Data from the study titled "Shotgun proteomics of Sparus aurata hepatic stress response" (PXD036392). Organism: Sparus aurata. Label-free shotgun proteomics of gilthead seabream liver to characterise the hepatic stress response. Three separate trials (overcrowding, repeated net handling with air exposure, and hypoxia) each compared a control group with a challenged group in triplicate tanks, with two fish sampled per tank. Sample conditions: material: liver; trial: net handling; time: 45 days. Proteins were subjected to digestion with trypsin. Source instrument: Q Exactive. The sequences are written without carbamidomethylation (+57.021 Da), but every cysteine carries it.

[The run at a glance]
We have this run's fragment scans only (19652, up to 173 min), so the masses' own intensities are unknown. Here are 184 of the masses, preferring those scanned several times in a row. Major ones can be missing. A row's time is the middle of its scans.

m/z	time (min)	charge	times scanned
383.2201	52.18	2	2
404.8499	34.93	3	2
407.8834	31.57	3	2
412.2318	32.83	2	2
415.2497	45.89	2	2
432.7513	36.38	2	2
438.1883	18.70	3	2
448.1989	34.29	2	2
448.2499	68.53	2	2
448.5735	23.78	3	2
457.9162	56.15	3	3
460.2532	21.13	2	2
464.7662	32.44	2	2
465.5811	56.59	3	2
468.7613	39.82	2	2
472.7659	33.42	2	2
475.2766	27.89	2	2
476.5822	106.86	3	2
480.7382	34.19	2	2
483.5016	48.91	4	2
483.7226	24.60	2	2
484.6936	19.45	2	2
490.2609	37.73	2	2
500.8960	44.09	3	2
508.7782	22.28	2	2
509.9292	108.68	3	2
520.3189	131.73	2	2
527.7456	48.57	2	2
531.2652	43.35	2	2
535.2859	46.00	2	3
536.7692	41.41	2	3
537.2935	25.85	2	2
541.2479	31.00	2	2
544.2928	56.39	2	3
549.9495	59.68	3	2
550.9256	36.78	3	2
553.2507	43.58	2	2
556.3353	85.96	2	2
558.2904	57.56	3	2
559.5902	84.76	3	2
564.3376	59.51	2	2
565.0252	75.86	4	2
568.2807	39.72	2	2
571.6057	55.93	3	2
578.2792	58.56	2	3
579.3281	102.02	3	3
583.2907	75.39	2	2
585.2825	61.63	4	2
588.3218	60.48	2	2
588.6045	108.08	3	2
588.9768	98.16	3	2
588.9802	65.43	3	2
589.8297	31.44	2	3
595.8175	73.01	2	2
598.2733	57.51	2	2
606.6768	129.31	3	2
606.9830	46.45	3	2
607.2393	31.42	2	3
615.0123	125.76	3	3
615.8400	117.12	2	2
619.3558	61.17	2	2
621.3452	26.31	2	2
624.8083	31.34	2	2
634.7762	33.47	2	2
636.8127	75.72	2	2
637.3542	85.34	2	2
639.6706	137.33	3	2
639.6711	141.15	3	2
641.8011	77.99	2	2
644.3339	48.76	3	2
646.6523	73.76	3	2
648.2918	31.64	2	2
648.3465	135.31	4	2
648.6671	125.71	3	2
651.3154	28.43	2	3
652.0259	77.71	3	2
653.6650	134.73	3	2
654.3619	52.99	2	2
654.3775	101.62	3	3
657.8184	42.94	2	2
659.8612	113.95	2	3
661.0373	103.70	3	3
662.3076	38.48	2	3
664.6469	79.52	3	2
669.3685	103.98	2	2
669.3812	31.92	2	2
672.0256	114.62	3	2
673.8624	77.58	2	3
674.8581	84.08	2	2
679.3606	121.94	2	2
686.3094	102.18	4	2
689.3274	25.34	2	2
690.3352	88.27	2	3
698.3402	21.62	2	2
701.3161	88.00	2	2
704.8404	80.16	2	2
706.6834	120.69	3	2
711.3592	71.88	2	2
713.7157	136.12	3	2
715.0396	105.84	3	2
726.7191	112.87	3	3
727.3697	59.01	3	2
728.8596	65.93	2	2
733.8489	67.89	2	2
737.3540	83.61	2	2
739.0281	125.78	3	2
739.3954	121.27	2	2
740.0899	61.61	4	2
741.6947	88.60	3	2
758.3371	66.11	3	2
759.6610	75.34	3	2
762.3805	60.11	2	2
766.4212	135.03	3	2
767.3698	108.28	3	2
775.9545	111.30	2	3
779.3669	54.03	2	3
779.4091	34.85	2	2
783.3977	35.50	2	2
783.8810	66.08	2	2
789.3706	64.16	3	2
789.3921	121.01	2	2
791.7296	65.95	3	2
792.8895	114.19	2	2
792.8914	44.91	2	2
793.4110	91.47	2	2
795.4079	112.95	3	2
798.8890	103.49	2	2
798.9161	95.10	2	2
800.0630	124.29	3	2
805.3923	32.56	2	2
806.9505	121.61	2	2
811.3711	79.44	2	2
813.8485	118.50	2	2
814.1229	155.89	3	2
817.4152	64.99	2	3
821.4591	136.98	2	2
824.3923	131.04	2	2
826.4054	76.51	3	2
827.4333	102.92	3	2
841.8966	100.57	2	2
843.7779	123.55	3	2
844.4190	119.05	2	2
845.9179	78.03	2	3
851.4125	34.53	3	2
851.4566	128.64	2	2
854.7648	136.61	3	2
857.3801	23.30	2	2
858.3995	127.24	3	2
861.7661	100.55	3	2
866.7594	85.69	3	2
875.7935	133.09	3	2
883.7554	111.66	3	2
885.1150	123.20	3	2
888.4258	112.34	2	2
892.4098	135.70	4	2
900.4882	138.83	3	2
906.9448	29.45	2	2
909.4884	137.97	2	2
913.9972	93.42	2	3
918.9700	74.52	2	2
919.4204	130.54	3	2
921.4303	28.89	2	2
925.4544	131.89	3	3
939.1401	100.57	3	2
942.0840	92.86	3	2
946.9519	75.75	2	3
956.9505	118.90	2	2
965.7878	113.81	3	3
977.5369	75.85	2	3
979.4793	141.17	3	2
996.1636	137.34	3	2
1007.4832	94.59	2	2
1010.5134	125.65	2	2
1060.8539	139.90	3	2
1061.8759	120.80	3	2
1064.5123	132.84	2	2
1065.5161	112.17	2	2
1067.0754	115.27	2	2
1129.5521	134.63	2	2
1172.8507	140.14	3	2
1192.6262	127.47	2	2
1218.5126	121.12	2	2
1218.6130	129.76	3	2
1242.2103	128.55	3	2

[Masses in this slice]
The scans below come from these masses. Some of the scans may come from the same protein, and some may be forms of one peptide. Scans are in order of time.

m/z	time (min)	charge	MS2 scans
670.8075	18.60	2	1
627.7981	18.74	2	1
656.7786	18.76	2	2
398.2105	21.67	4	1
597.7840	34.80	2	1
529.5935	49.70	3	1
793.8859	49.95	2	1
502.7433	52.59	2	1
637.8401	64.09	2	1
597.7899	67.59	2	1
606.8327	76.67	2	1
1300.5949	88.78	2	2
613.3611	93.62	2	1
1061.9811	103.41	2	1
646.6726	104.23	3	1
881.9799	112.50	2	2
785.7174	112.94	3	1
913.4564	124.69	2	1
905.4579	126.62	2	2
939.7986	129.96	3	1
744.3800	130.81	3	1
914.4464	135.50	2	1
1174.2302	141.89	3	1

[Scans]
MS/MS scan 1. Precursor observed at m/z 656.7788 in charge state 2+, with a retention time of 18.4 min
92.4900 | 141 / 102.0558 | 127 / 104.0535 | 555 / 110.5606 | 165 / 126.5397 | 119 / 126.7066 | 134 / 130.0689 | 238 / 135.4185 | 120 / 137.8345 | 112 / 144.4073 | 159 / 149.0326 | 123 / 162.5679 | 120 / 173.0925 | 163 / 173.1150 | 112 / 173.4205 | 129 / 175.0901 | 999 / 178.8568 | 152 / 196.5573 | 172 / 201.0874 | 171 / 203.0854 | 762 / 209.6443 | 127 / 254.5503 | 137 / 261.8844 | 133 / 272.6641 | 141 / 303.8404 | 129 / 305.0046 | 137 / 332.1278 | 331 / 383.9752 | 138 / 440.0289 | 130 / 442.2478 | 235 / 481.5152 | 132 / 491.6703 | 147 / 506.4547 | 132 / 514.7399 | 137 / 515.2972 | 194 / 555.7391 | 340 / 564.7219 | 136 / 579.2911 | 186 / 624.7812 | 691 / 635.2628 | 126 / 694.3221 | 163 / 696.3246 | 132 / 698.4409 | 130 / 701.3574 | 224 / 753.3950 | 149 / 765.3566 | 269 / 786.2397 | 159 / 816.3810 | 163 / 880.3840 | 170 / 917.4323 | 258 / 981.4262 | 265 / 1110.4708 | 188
Possible sequences:
  MAETDADRM(ox)EK (secure, 99%)
Protein: Lysozyme g (lys, B2RFG5)
Fragment assignments: a2 175.0901, b2 203.0854, parent-CH4SO²⁺ 624.7812, imm M 104.0535, y9²⁺ 555.7391, b3 332.1278, y6 765.3566, y8 981.4262, y8-CH4SO 917.4323, y6-CH4SO 701.3574, y4-CH4SO 515.2972, y9 1110.4708, y4 579.2911, y7 880.3840, y7-CH4SO 816.3810, y5 694.3221, imm E 102.0558

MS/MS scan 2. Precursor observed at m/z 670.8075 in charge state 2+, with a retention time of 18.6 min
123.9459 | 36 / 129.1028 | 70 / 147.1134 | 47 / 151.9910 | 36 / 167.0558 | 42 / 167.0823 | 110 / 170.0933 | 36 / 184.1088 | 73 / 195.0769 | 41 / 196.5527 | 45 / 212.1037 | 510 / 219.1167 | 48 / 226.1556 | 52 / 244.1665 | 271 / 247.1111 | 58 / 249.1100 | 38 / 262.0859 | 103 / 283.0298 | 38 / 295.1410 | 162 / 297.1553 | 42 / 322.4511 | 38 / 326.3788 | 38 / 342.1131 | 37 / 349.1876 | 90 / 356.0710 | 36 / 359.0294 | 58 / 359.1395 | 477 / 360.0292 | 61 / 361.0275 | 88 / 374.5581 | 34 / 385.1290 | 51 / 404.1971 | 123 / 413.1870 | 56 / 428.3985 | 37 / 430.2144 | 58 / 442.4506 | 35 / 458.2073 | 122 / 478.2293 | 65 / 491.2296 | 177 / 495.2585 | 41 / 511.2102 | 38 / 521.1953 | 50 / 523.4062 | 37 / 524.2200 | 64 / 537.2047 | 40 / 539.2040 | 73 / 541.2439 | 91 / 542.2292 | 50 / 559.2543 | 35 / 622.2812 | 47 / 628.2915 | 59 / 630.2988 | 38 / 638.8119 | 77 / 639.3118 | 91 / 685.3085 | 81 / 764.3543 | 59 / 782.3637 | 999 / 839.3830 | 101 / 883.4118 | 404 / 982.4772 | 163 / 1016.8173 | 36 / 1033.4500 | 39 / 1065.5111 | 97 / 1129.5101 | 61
Possible sequences:
  PNM(ox)VTPGHSCPK (secure, 99%)
Protein: Fructose-bisphosphate aldolase B (aldob, P53447)
Fragment assignments: y7 782.3637, b2 212.1037, b3 359.1395, y8 883.4118, y2 244.1665, y4 491.2296, y9 982.4772, b3-CH4SO 295.1410, y3 404.1971, b4 458.2073, int NM(ox) 262.0859, y10-CH4SO 1065.5111, b5-H2O 541.2439, parent-CH4SO²⁺ iso1 639.3118, y6 685.3085, parent-CH4SO²⁺ 638.8119, a2 184.1088, int PGHSC 539.2040, y1-H2O 129.1028, y10 1129.5101, y7-H2O 764.3543, y5 628.2915, a4 430.2144, int M(ox)V 247.1111, y2-H2O 226.1556, int HSC 385.1290, b5-NH3 542.2292, int M(ox)V-CO 219.1167, y11²⁺ 622.2812, y1 147.1134, b5-CH4SO 495.2585, b2-NH3 195.0769, b10-CH4SO 1033.4500, b3-NH3 342.1131, b5 559.2543

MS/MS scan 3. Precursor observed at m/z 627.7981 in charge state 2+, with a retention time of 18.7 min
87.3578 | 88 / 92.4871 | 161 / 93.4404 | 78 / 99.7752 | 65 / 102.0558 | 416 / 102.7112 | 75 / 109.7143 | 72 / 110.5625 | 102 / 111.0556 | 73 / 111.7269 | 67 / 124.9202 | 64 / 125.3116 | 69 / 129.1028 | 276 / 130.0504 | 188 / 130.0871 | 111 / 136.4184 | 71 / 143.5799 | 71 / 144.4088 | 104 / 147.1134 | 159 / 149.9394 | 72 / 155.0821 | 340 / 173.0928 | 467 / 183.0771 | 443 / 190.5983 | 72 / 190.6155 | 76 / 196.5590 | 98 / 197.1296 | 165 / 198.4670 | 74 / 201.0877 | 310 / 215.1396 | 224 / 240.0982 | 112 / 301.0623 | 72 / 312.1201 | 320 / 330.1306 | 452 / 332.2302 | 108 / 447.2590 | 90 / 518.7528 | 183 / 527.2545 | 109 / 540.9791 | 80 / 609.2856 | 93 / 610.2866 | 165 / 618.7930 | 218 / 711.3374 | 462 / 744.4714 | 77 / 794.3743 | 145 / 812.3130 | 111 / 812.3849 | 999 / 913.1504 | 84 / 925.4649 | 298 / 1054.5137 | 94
Possible sequences:
  EAEITTM(diox)DGKK (probable, 90%)
Protein: Fatty acid-binding protein, liver-type (Q4QY75)
Fragment assignments: y7 812.3849, a2 173.0928, y6 711.3374, b3 330.1306, b2-H2O 183.0771, a1 102.0558, b3-H2O 312.1201, b2 201.0877, y8 925.4649, y1-H2O 129.1028, int IT 215.1396, parent-H2O²⁺ 618.7930, y9-H2O²⁺ 518.7528, y5 610.2866, int IT-H2O 197.1296, y1 147.1134, y7-H2O 794.3743, y1-NH3 130.0871, y3 332.2302, y9 1054.5137, y4 447.2590

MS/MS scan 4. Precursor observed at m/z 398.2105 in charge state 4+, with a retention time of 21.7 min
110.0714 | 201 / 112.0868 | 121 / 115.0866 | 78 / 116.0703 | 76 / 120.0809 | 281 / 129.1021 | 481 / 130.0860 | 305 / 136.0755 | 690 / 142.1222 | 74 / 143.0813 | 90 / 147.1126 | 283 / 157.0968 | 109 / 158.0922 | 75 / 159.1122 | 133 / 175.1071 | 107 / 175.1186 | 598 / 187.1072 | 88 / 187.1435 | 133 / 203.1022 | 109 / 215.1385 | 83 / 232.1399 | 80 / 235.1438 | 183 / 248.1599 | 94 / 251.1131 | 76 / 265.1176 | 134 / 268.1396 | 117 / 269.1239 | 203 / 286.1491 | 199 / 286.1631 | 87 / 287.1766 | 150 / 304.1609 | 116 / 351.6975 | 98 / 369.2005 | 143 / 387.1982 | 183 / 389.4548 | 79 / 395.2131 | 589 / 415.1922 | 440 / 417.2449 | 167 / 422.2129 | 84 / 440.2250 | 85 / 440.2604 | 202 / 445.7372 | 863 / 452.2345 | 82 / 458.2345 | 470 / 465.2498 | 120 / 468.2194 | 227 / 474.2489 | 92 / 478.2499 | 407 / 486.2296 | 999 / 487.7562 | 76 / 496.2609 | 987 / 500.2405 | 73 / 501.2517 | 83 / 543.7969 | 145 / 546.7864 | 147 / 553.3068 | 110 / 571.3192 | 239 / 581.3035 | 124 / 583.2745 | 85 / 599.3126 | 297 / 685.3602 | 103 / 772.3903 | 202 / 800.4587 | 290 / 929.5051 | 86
Possible sequences:
  RAEEEAIRLESER at M+2 (secure, 99%)
Protein: Ezrin b (EZR, A0A671VIE1)
Fragment assignments: b4 486.2296, y1 175.1186, y6²⁺ 395.2131, a4 458.2345, b8²⁺ 478.2499, b10²⁺ 599.3126, b4-H2O 468.2194, y6-NH3 772.3903, y2-H2O 286.1491, imm R-NH3 112.0868, y2 304.1609, y1-NH3 158.0922

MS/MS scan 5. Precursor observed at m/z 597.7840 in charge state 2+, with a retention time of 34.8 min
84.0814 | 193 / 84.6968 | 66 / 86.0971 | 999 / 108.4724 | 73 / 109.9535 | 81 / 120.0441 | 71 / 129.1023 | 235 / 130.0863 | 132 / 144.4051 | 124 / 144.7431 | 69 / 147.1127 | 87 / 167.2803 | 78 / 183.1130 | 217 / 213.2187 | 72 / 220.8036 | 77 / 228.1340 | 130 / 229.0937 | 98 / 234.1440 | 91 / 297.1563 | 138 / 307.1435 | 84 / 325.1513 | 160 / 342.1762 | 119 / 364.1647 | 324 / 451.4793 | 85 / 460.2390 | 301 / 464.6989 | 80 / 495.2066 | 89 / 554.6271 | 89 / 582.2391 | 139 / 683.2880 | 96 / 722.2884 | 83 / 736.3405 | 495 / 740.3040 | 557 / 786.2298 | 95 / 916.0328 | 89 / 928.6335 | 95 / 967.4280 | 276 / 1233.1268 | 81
Possible sequences:
  LNGGLGTSMGCK (secure, 99%)
Protein: UTP--glucose-1-phosphate uridylyltransferase (UGP2, A0A671WT44)
Fragment assignments: imm L/I 86.0971, y7 740.3040, y3 364.1647, y10 967.4280, y1-H2O 129.1023, imm K-NH3 84.0814, b4-NH3 325.1513, y5 582.2391, y1-NH3 130.0863, b2 228.1340, b4 342.1762, int NGG 229.0937, y6 683.2880, y4 495.2066, y1 147.1127, y2 307.1435, y7-H2O 722.2884

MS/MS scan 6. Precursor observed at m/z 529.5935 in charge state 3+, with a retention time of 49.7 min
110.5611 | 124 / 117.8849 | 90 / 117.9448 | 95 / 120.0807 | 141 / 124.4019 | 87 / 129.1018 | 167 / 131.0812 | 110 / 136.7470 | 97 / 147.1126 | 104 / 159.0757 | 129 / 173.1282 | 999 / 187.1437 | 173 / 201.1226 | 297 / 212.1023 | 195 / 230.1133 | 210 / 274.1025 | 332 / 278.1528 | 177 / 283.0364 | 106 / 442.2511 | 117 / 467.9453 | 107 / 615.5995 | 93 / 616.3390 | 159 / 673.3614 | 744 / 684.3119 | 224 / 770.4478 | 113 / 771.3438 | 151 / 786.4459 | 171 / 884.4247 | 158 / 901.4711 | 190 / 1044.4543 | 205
Possible sequences:
  TVGATLCISPHGDMK (secure, 99%)
Protein: Betaine--homocysteine S-methyltransferase 1-like (LOC115582329, A0A671UZA2)
Fragment assignments: a2 173.1282, b2 201.1226, y6 684.3119, int GAT 230.1133, y9 1044.4543, int GAT-H2O 212.1023, y2 278.1528, y1-H2O 129.1018, y8 884.4247, y7 771.3438, y1 147.1126

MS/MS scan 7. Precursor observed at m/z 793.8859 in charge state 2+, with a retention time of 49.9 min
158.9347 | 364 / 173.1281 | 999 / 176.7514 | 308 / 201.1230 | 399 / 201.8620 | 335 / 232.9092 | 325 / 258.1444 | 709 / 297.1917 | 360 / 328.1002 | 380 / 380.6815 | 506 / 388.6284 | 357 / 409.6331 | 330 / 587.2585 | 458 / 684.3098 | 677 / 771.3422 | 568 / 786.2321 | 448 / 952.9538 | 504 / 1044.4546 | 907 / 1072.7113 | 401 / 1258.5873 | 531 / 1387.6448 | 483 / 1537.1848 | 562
Same neutral mass as scan 6, at another charge and at about the same time. Recurring here: that scan's b2, y6, y7 and y9.
Possible sequences:
  TVGATLCISPHGDMK (secure, 99%)
Protein: Betaine--homocysteine S-methyltransferase 1-like (LOC115582329, A0A671UZA2)
Fragment assignments: a2 173.1281, y9 1044.4546, b3 258.1444, y6 684.3098, y7 771.3422, y11 1258.5873, y5 587.2585, b2 201.1230

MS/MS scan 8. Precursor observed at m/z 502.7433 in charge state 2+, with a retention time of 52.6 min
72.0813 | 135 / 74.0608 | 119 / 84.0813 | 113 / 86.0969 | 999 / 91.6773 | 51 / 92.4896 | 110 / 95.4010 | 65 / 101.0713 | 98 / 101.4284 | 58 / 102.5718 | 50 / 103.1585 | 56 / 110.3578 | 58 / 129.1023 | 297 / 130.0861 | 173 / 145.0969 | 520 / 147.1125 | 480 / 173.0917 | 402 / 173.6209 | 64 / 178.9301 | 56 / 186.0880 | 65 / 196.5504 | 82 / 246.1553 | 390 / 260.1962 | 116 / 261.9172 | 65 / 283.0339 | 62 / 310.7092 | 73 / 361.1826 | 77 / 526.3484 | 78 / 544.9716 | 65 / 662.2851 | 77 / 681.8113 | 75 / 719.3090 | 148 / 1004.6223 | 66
Possible sequences:
  TALGWDDAR (secure, 99%)
Protein: C-type lectin domain family 10 member A (CLEC10A, A0A0E3EKP6)
Fragment assignments: imm L/I 86.0969, a2 145.0969, b2 173.0917, y2 246.1553, y6 719.3090, a1 74.0608, y3 361.1826, y5 662.2851

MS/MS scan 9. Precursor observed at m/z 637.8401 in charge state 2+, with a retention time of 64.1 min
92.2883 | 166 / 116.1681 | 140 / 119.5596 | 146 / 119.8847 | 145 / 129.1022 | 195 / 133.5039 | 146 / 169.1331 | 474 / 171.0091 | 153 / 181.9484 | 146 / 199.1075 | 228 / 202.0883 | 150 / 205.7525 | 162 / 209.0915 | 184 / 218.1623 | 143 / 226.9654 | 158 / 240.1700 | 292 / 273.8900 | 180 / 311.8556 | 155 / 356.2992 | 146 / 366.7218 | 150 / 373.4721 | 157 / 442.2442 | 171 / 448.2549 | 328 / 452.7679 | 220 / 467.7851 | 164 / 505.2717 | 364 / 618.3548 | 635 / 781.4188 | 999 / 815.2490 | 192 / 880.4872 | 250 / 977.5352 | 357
Possible sequences:
  EPAPVYLSGVSR (probable, 90%)
Protein: C-type lectin domain family 10 member A (CLEC10A, A0A0E3EKP6)
Fragment assignments: y7 781.4188, y6 618.3548, y5 505.2717, y9 977.5352, y8 880.4872, a2 199.1075, b2-H2O 209.0915

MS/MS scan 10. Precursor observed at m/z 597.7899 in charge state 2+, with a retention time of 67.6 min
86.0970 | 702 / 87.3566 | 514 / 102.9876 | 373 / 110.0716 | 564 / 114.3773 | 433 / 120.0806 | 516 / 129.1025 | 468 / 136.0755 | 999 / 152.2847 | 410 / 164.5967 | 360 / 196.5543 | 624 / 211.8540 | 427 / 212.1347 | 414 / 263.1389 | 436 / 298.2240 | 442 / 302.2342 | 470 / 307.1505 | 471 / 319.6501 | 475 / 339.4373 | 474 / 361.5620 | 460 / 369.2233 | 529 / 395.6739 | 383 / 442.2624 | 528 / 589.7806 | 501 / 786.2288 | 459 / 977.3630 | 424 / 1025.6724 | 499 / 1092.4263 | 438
Possible sequences:
  VYNMGFNPPR (uncertain, 60%)
Protein: GTP:AMP phosphotransferase AK3, mitochondrial (AK4, A0A671VDT3), if the peptide is right
Fragment assignments: imm Y 136.0755, y3 369.2233, imm F 120.0806, b2 263.1389

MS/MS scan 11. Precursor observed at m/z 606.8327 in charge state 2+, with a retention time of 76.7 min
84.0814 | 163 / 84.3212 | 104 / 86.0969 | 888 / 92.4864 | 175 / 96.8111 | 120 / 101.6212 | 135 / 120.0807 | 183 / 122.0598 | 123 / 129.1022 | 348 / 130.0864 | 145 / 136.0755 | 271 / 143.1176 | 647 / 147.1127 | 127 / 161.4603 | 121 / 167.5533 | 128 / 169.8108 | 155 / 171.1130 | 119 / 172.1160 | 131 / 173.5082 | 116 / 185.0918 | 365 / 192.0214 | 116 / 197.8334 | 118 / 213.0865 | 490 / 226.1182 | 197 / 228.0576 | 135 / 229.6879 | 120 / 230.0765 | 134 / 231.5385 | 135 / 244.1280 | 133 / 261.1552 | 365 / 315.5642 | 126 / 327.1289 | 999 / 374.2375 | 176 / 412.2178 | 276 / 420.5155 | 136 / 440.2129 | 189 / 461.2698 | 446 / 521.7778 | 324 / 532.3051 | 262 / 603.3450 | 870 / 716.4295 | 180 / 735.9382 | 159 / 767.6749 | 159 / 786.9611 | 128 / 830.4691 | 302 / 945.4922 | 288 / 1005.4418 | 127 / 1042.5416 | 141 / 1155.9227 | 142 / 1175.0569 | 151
Possible sequences:
  GLPDNIAASLNK (secure, 99%)
Protein: UTP--glucose-1-phosphate uridylyltransferase (UGP2, A0A671WT44)
Fragment assignments: int PDN 327.1289, imm L/I 86.0969, y6 603.3450, a2 143.1176, int PD 213.0865, y4 461.2698, y2 261.1552, int PD-CO 185.0918, y1-H2O 129.1022, y10²⁺ 521.7778, y8 830.4691, y9 945.4922, y5 532.3051, int LPDN 440.2129, y7 716.4295, y3 374.2375, imm K-NH3 84.0814, y1-NH3 130.0864, y10 1042.5416, int DN 230.0765, y2-NH3 244.1280, y1 147.1127, b2 171.1130

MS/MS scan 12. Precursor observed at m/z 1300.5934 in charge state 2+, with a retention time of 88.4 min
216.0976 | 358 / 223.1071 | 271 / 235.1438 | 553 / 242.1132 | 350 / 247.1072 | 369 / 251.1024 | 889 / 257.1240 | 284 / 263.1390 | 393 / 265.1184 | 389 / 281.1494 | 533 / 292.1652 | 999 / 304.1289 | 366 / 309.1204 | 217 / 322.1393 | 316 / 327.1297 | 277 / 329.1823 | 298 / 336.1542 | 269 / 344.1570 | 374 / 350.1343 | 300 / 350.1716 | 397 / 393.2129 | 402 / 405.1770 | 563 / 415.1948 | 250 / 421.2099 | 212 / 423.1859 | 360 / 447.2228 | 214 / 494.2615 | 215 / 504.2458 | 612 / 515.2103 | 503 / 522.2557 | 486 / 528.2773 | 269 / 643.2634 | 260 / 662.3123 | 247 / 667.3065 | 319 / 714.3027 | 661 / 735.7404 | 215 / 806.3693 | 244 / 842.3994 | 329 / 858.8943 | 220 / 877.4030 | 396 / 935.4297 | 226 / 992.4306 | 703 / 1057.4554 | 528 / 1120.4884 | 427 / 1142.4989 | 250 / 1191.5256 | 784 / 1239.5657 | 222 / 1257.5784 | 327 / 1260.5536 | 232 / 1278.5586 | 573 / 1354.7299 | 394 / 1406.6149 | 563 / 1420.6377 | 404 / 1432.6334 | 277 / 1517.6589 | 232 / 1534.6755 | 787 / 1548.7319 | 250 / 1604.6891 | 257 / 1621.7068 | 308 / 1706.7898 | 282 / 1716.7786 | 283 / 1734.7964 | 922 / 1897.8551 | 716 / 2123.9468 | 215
Possible sequences:
  GEYKPSGSADQASQQSLYTASYVY (secure, 99%)
Protein: Fructose-bisphosphate aldolase B (aldob, P53447)
Fragment assignments: b17 1734.7964, b15 1534.6755, b12 1191.5256, b18 1897.8551, b10 992.4306, b13 1278.5586, b14 1406.6149, y2 281.1494, int PSGSAD 515.2103, b11 1120.4884, int SYV 350.1716, b9 877.4030, y2-H2O 263.1390, int SQQ 344.1570, int YTAS 423.1859, int GSA 216.0976, int PSG 242.1132, a3 322.1393, b16 1621.7068, b3 350.1343, int QSL 329.1823, b17-H2O 1716.7786, a17 1706.7898, int YTA 336.1542, b16-NH3 1604.6891, int QASQ 415.1948, b6 662.3123, b8 806.3693, b15-NH3 1517.6589, b13-H2O 1260.5536, b17-H2O²⁺ 858.8943, int EYK 421.2099

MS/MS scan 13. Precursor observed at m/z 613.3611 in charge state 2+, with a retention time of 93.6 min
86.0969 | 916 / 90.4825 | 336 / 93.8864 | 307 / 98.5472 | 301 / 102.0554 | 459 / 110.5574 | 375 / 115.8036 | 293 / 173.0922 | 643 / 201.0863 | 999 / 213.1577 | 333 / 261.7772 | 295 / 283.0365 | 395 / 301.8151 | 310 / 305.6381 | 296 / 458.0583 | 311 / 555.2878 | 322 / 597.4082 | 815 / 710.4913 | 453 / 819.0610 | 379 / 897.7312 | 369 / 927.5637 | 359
Possible sequences:
  AEVSELPVIIR (probable, 90%)
Protein: Glycine--tRNA ligase (GARS1, A0A671WEN4)
Fragment assignments: b2 201.0863, imm L/I 86.0969, y5 597.4082, a2 173.0922, imm E 102.0554, y6 710.4913, int VI 213.1577

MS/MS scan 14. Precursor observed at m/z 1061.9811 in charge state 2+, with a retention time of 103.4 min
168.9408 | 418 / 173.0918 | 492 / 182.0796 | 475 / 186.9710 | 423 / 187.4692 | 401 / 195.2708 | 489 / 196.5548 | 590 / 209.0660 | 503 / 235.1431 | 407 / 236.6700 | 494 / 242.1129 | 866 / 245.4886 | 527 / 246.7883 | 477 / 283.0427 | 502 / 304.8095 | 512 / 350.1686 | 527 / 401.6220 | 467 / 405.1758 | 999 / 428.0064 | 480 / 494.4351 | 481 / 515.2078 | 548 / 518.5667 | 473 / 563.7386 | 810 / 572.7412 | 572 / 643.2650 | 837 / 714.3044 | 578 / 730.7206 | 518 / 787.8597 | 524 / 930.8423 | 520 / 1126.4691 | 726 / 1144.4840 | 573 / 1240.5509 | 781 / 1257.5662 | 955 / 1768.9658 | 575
Against scan 12, this peptide measures about 477.22 Da lighter. Shifted by that mass: that scan's b10 to 515.2078 (b6 here), b11 to 643.2650 (b7 here), b12 to 714.3044 (b8 here), b16 to 1144.4840 (b12 here), b17 to 1257.5662 (b13 here).
Possible sequences:
  PSGSADQASQQSLYTASYVY (probable, 90%)
Protein: Fructose-bisphosphate aldolase B (aldob, P53447)
Fragment assignments: b13 1257.5662, b3 242.1129, b7 643.2650, b13-NH3 1240.5509, b12-H2O 1126.4691, b8 714.3044, b12 1144.4840, b6 515.2078, int SYV 350.1686, y1 182.0796

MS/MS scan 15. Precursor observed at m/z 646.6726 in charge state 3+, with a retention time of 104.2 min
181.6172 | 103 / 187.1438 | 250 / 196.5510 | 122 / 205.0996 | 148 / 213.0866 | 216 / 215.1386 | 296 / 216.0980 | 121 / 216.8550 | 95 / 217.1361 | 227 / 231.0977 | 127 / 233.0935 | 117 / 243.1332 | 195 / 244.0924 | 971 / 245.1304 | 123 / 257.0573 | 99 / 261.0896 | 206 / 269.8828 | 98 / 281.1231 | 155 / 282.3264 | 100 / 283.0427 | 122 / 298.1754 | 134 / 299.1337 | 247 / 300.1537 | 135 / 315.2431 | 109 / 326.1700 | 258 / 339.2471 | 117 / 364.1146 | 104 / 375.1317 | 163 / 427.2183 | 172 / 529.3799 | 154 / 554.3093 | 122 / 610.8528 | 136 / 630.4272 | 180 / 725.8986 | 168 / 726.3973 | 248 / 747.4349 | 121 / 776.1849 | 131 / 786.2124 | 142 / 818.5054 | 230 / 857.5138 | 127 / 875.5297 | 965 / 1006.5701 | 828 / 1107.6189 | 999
Possible sequences:
  GGEMIETLTMGSTTLIRK (secure, 99%)
Protein: Fatty acid-binding protein, liver-type (Q4QY75)
Fragment assignments: y10 1107.6189, b3 244.0924, y8 875.5297, y9 1006.5701, int TL 215.1386, int TL-CO 187.1438, y13²⁺ iso1 726.3973, y7 818.5054, int MI-CO 217.1361, int ET-H2O 213.0866, int EM 261.0896, int IE 243.1332, y5 630.4272, y13²⁺ 725.8986, b4 375.1317, y4 529.3799, int TM-CO 205.0996, y11²⁺ 610.8528, int ET 231.0977, y8-H2O 857.5138, int MI 245.1304, y10²⁺ 554.3093, a3 216.0980, int TM 233.0935

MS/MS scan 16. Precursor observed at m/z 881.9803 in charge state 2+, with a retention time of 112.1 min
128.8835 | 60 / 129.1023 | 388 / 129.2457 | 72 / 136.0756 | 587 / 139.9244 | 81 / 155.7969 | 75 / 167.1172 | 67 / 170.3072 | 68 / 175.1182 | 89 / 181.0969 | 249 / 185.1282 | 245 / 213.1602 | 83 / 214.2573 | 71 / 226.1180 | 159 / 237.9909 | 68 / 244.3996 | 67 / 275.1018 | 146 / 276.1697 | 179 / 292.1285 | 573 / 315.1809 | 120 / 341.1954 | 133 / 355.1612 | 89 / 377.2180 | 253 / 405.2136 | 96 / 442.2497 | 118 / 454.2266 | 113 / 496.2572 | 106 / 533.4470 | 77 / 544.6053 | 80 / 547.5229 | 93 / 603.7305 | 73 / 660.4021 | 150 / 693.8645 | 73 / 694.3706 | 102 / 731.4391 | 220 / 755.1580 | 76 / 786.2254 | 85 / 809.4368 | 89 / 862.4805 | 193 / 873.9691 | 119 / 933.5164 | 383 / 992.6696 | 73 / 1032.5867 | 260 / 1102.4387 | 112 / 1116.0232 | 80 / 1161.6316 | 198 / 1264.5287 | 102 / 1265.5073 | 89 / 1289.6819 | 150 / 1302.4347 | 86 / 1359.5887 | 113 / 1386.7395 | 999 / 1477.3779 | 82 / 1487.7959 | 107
Possible sequences:
  KFTPQEVAMATVTALR (secure, 99%)
Protein: Fructose-bisphosphate aldolase B (aldob, P53447)
Fragment assignments: y13 1386.7395, y9 933.5164, y10 1032.5867, b3 377.2180, y7 731.4391, y11 1161.6316, y8 862.4805, b2 276.1697, y12 1289.6819, y6 660.4021, int PQEV 454.2266, y14 1487.7959, y1 175.1182, int PQE 355.1612

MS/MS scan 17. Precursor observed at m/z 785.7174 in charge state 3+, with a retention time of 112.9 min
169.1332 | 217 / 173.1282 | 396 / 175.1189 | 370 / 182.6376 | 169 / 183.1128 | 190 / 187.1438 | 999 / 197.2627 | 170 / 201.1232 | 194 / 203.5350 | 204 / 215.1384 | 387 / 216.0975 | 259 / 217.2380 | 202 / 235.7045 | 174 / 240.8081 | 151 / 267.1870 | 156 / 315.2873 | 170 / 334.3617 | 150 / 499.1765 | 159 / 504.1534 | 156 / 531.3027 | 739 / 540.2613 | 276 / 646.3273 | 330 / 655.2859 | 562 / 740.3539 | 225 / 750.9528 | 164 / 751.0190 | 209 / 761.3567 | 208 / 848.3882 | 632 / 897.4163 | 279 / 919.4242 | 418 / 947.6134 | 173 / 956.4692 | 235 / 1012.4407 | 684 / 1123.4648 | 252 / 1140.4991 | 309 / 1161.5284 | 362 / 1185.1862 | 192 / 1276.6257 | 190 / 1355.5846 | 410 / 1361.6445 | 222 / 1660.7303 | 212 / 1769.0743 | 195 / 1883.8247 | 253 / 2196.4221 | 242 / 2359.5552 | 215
Possible sequences:
  ESLNSNIVHSINQASDDWGIR (probable, 90%)
Protein: Stomatin-like protein 2, mitochondrial (STOML2, A0A671V5B4)
Fragment assignments: y4 531.3027, y7 848.3882, y8 919.4242, y1 175.1189, y10 1161.5284, y5 646.3273, y17²⁺ 956.4692, b7-H2O 740.3539, y12 1361.6445, y6 761.3567

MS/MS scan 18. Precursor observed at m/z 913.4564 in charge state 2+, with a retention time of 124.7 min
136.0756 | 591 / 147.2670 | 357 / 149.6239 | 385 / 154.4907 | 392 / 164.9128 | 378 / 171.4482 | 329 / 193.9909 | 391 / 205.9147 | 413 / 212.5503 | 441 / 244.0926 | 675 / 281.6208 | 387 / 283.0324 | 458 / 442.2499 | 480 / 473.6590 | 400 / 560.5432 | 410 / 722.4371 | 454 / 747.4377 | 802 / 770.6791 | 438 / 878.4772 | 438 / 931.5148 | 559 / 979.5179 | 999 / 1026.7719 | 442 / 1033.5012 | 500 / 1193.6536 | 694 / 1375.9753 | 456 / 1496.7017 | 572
Possible sequences:
  GGEM(ox)IETLTMGSTTLIR (probable, 90%)
Protein: Fatty acid-binding protein, liver-type (Q4QY75)
Fragment assignments: y9 979.5179, y7 747.4377, y11 1193.6536, b3 244.0926, y8 878.4772

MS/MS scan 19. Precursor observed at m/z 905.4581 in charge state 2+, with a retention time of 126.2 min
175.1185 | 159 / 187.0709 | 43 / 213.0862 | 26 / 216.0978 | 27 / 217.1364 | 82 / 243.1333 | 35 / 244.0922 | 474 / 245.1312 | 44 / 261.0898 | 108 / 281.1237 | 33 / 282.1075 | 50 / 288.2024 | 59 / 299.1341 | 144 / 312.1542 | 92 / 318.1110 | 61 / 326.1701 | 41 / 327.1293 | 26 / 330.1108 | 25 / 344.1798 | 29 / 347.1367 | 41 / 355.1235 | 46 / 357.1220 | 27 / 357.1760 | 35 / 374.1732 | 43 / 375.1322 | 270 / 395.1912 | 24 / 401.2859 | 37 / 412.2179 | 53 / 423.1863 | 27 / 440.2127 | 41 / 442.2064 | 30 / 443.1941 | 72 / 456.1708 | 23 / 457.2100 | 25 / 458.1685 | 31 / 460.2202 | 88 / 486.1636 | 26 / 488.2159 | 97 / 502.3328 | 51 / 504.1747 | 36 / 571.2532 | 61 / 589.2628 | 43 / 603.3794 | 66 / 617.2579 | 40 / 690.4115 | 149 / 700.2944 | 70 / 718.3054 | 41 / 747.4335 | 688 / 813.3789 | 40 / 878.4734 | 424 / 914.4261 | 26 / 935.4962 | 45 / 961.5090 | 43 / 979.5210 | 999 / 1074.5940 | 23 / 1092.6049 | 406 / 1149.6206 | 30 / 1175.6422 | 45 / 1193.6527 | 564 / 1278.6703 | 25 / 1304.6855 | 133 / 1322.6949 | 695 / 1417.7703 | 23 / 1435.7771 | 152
Compared with scan 18, this peptide measures about 16.00 Da lighter. Recurring here: that scan's b3, y7, y8, y9 and y11.
Possible sequences:
  GGEMIETLTMGSTTLIR (secure, 99%)
Protein: Fatty acid-binding protein, liver-type (Q4QY75)
Fragment assignments: y9 979.5210, y12 1322.6949, y7 747.4335, y11 1193.6527, b3 244.0922, y8 878.4734, y10 1092.6049, b4 375.1322, y1 175.1185, y13 1435.7771, y6 690.4115, y12-H2O 1304.6855, int EM 261.0898, b5 488.2159, a5 460.2202, int MI-CO 217.1364, b7-H2O 700.2944, y5 603.3794, int GEM 318.1110, y2 288.2024, y4 502.3328, y11-H2O 1175.6422, int MI 245.1312, a6 589.2628, y9-H2O 961.5090, int EMI 374.1732, int GE 187.0709, a4 347.1367, b7 718.3054, int IET-H2O 326.1701, b6 617.2579, b8-H2O 813.3789, y3 401.2859, int IE 243.1333, int IET 344.1798, b4-H2O 357.1220, a3 216.0978, b9-H2O 914.4261, y13-H2O 1417.7703, y10-H2O 1074.5940

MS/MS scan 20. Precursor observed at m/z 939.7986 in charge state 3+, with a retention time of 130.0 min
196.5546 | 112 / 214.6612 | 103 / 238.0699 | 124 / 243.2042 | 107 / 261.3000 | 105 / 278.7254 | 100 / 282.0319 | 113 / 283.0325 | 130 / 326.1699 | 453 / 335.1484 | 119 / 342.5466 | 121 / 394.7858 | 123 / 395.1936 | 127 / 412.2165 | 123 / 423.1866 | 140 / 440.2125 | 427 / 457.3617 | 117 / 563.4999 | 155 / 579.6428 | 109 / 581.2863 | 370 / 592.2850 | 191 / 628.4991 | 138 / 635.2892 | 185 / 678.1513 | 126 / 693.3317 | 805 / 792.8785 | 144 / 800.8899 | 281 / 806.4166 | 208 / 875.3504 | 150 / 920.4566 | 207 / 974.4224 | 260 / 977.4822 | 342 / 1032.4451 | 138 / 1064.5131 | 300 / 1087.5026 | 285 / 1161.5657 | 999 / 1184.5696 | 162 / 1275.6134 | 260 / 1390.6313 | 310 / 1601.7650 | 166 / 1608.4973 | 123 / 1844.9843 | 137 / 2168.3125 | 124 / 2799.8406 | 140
Possible sequences: no reliable match

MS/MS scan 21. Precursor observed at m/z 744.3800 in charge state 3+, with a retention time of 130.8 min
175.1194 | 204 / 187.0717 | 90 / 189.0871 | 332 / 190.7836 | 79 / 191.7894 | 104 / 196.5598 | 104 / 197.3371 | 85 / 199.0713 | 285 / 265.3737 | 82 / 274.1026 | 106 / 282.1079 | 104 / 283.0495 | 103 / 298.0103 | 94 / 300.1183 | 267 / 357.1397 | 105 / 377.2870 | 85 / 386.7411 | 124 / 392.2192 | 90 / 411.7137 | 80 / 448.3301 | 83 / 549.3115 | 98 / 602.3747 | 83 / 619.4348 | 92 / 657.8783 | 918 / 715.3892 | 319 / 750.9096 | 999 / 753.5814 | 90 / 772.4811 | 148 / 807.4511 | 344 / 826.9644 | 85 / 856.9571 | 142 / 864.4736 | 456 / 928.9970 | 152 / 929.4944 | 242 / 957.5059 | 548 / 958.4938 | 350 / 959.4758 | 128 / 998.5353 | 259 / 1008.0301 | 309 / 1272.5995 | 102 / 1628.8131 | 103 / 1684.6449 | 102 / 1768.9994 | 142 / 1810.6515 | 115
Possible sequences:
  DTTGENIADSLVNEGLATVRR (secure, 99%)
Protein: Staphylococcal nuclease domain-containing protein (SND1, A0A671Z3A8)
Fragment assignments: y14²⁺ 750.9096, y12²⁺ 657.8783, y18²⁺ 957.5059, y16²⁺ 864.4736, y15²⁺ 807.4511, a2 189.0871, y13²⁺ 715.3892, y19²⁺ 1008.0301, b2-H2O 199.0713, b3-H2O 300.1183, y9-NH3 998.5353, y17²⁺ iso1 929.4944, y1 175.1194, y17²⁺ 928.9970, y7 772.4811, y7²⁺ 386.7411, int ADS 274.1026, b4-H2O 357.1397, y10-NH3²⁺ 549.3115, int GE 187.0717, y5 602.3747

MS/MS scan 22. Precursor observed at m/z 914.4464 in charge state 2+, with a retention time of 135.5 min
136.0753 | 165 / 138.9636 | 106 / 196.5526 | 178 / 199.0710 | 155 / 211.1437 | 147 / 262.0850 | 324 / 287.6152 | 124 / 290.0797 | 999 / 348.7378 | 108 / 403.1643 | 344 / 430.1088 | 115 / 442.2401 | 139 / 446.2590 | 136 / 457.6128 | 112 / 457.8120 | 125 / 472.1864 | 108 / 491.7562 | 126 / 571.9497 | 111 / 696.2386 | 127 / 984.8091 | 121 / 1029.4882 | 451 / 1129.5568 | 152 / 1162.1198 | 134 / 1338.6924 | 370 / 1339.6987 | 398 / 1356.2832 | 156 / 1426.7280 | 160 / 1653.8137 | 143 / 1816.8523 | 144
Possible sequences:
  CEISPLVSYFGEGLEK (probable, 90%)
Protein: UDP-N-acetylglucosamine pyrophosphorylase 1, like 1 (UAP1L1, A0A671YFM0)
Fragment assignments: b2 290.0797, y9 1029.4882, y12 iso1 1339.6987, y12 1338.6924, b3 403.1643, a2 262.0850, imm Y 136.0753, int PL 211.1437, y4 446.2590, b4-H2O 472.1864

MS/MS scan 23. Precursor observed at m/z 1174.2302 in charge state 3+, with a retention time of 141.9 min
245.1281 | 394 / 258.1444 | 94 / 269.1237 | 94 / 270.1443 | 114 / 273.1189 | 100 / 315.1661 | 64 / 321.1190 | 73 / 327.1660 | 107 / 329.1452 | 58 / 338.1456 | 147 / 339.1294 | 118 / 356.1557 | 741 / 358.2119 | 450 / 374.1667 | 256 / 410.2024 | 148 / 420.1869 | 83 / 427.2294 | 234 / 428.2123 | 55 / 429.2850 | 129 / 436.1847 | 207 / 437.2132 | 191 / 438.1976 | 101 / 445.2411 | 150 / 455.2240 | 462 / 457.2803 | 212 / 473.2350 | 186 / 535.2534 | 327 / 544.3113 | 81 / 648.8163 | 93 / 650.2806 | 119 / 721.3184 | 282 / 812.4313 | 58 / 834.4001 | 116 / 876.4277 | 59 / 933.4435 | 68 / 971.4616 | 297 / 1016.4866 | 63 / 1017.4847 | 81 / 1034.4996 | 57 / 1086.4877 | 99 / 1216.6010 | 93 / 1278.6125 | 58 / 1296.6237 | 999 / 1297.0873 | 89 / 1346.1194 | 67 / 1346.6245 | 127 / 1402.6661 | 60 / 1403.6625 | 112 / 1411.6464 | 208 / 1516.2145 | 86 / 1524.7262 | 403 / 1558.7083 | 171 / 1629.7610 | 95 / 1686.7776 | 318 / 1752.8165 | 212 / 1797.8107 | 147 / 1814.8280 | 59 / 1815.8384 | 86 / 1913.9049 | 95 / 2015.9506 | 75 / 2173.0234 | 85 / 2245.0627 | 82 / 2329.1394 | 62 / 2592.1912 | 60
Possible sequences:
  SQGTVPFLVSCTAGTTVQGAFDPLDHIADVCEK (secure, 99%)
Protein: Cysteine sulfinic acid decarboxylase (CSAD, A0A671X7D9)
Fragment assignments: y11 1296.6237, b4-H2O 356.1557, b5-H2O 455.2240, int PFL 358.2119, y28²⁺ 1524.7262, int PF 245.1281, y4 535.2534, y15 1686.7776, y8 971.4616, y6 721.3184, b4 374.1667, int VPFL 457.2803, y12 1411.6464, y3 436.1847, int DHIA 437.2132, b5 473.2350, y13 1558.7083, a5 445.2411, y16-NH3 1797.8107, y25²⁺ iso1 1346.6245, y5 650.2806, y7 834.4001, b3 273.1189, y9 1086.4877, y14 1629.7610, y17 1913.9049, y2-H2O 258.1444, y11²⁺ 648.8163, y28-NH3²⁺ 1516.2145, y16 iso1 1815.8384, y20 2173.0234, int PFLVS 544.3113, y25²⁺ 1346.1194, y26²⁺ 1402.6661, y16 1814.8280, y11-H2O 1278.6125, b8-H2O 812.4313

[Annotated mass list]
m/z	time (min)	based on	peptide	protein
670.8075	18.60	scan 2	PNM(ox)VTPGHSCPK	aldob
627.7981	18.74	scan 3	EAEITTM(diox)DGKK	Fatty acid-binding protein, liver-type (Q4QY75)
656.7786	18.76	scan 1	MAETDADRM(ox)EK	lys
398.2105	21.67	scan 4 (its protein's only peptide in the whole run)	RAEEEAIRLESER at M+2	EZR (rests on one peptide)
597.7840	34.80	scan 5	LNGGLGTSMGCK	UGP2
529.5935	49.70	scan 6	TVGATLCISPHGDMK	Betaine--homocysteine S-methyltransferase 1-like (A0A671UZA2)
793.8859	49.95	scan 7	TVGATLCISPHGDMK	Betaine--homocysteine S-methyltransferase 1-like (A0A671UZA2)
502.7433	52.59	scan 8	TALGWDDAR	CLEC10A
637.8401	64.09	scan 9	EPAPVYLSGVSR	CLEC10A
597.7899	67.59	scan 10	VYNMGFNPPR (uncertain)	AK4, if the peptide is right
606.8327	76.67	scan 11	GLPDNIAASLNK	UGP2
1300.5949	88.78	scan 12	GEYKPSGSADQASQQSLYTASYVY	aldob
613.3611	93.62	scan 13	AEVSELPVIIR	GARS1
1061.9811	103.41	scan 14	PSGSADQASQQSLYTASYVY	aldob
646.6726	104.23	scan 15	GGEMIETLTMGSTTLIRK	Fatty acid-binding protein, liver-type (Q4QY75)
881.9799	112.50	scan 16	KFTPQEVAMATVTALR	aldob
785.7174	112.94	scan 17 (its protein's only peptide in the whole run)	ESLNSNIVHSINQASDDWGIR	STOML2 (rests on one peptide)
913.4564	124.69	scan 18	GGEM(ox)IETLTMGSTTLIR	Fatty acid-binding protein, liver-type (Q4QY75)
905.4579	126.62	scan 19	GGEMIETLTMGSTTLIR	Fatty acid-binding protein, liver-type (Q4QY75)
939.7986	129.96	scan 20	unknown	-
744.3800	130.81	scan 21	DTTGENIADSLVNEGLATVRR	SND1
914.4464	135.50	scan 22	CEISPLVSYFGEGLEK	UAP1L1
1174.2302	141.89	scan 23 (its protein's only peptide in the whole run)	SQGTVPFLVSCTAGTTVQGAFDPLDHIADVCEK	CSAD (rests on one peptide)

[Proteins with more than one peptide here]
- Scans 2, 12, 14 and 16: 4 peptides of Fructose-bisphosphate aldolase B (aldob, P53447). These scans cover residues 231-258 and 341-364 of its 364 residues.
- Scans 3, 15, 18 and 19: 3 peptides of Fatty acid-binding protein, liver-type (Q4QY75). These scans cover residues 68-78 and 105-122 of its 126 residues.
- Scans 5 and 11: 2 peptides of UTP--glucose-1-phosphate uridylyltransferase (UGP2, A0A671WT44). These scans cover residues 94-105 and 111-122 of its 506 residues.
- Scans 8 and 9: 2 peptides of C-type lectin domain family 10 member A (CLEC10A, A0A0E3EKP6). These scans cover residues 20-31 and 163-171 of its 308 residues.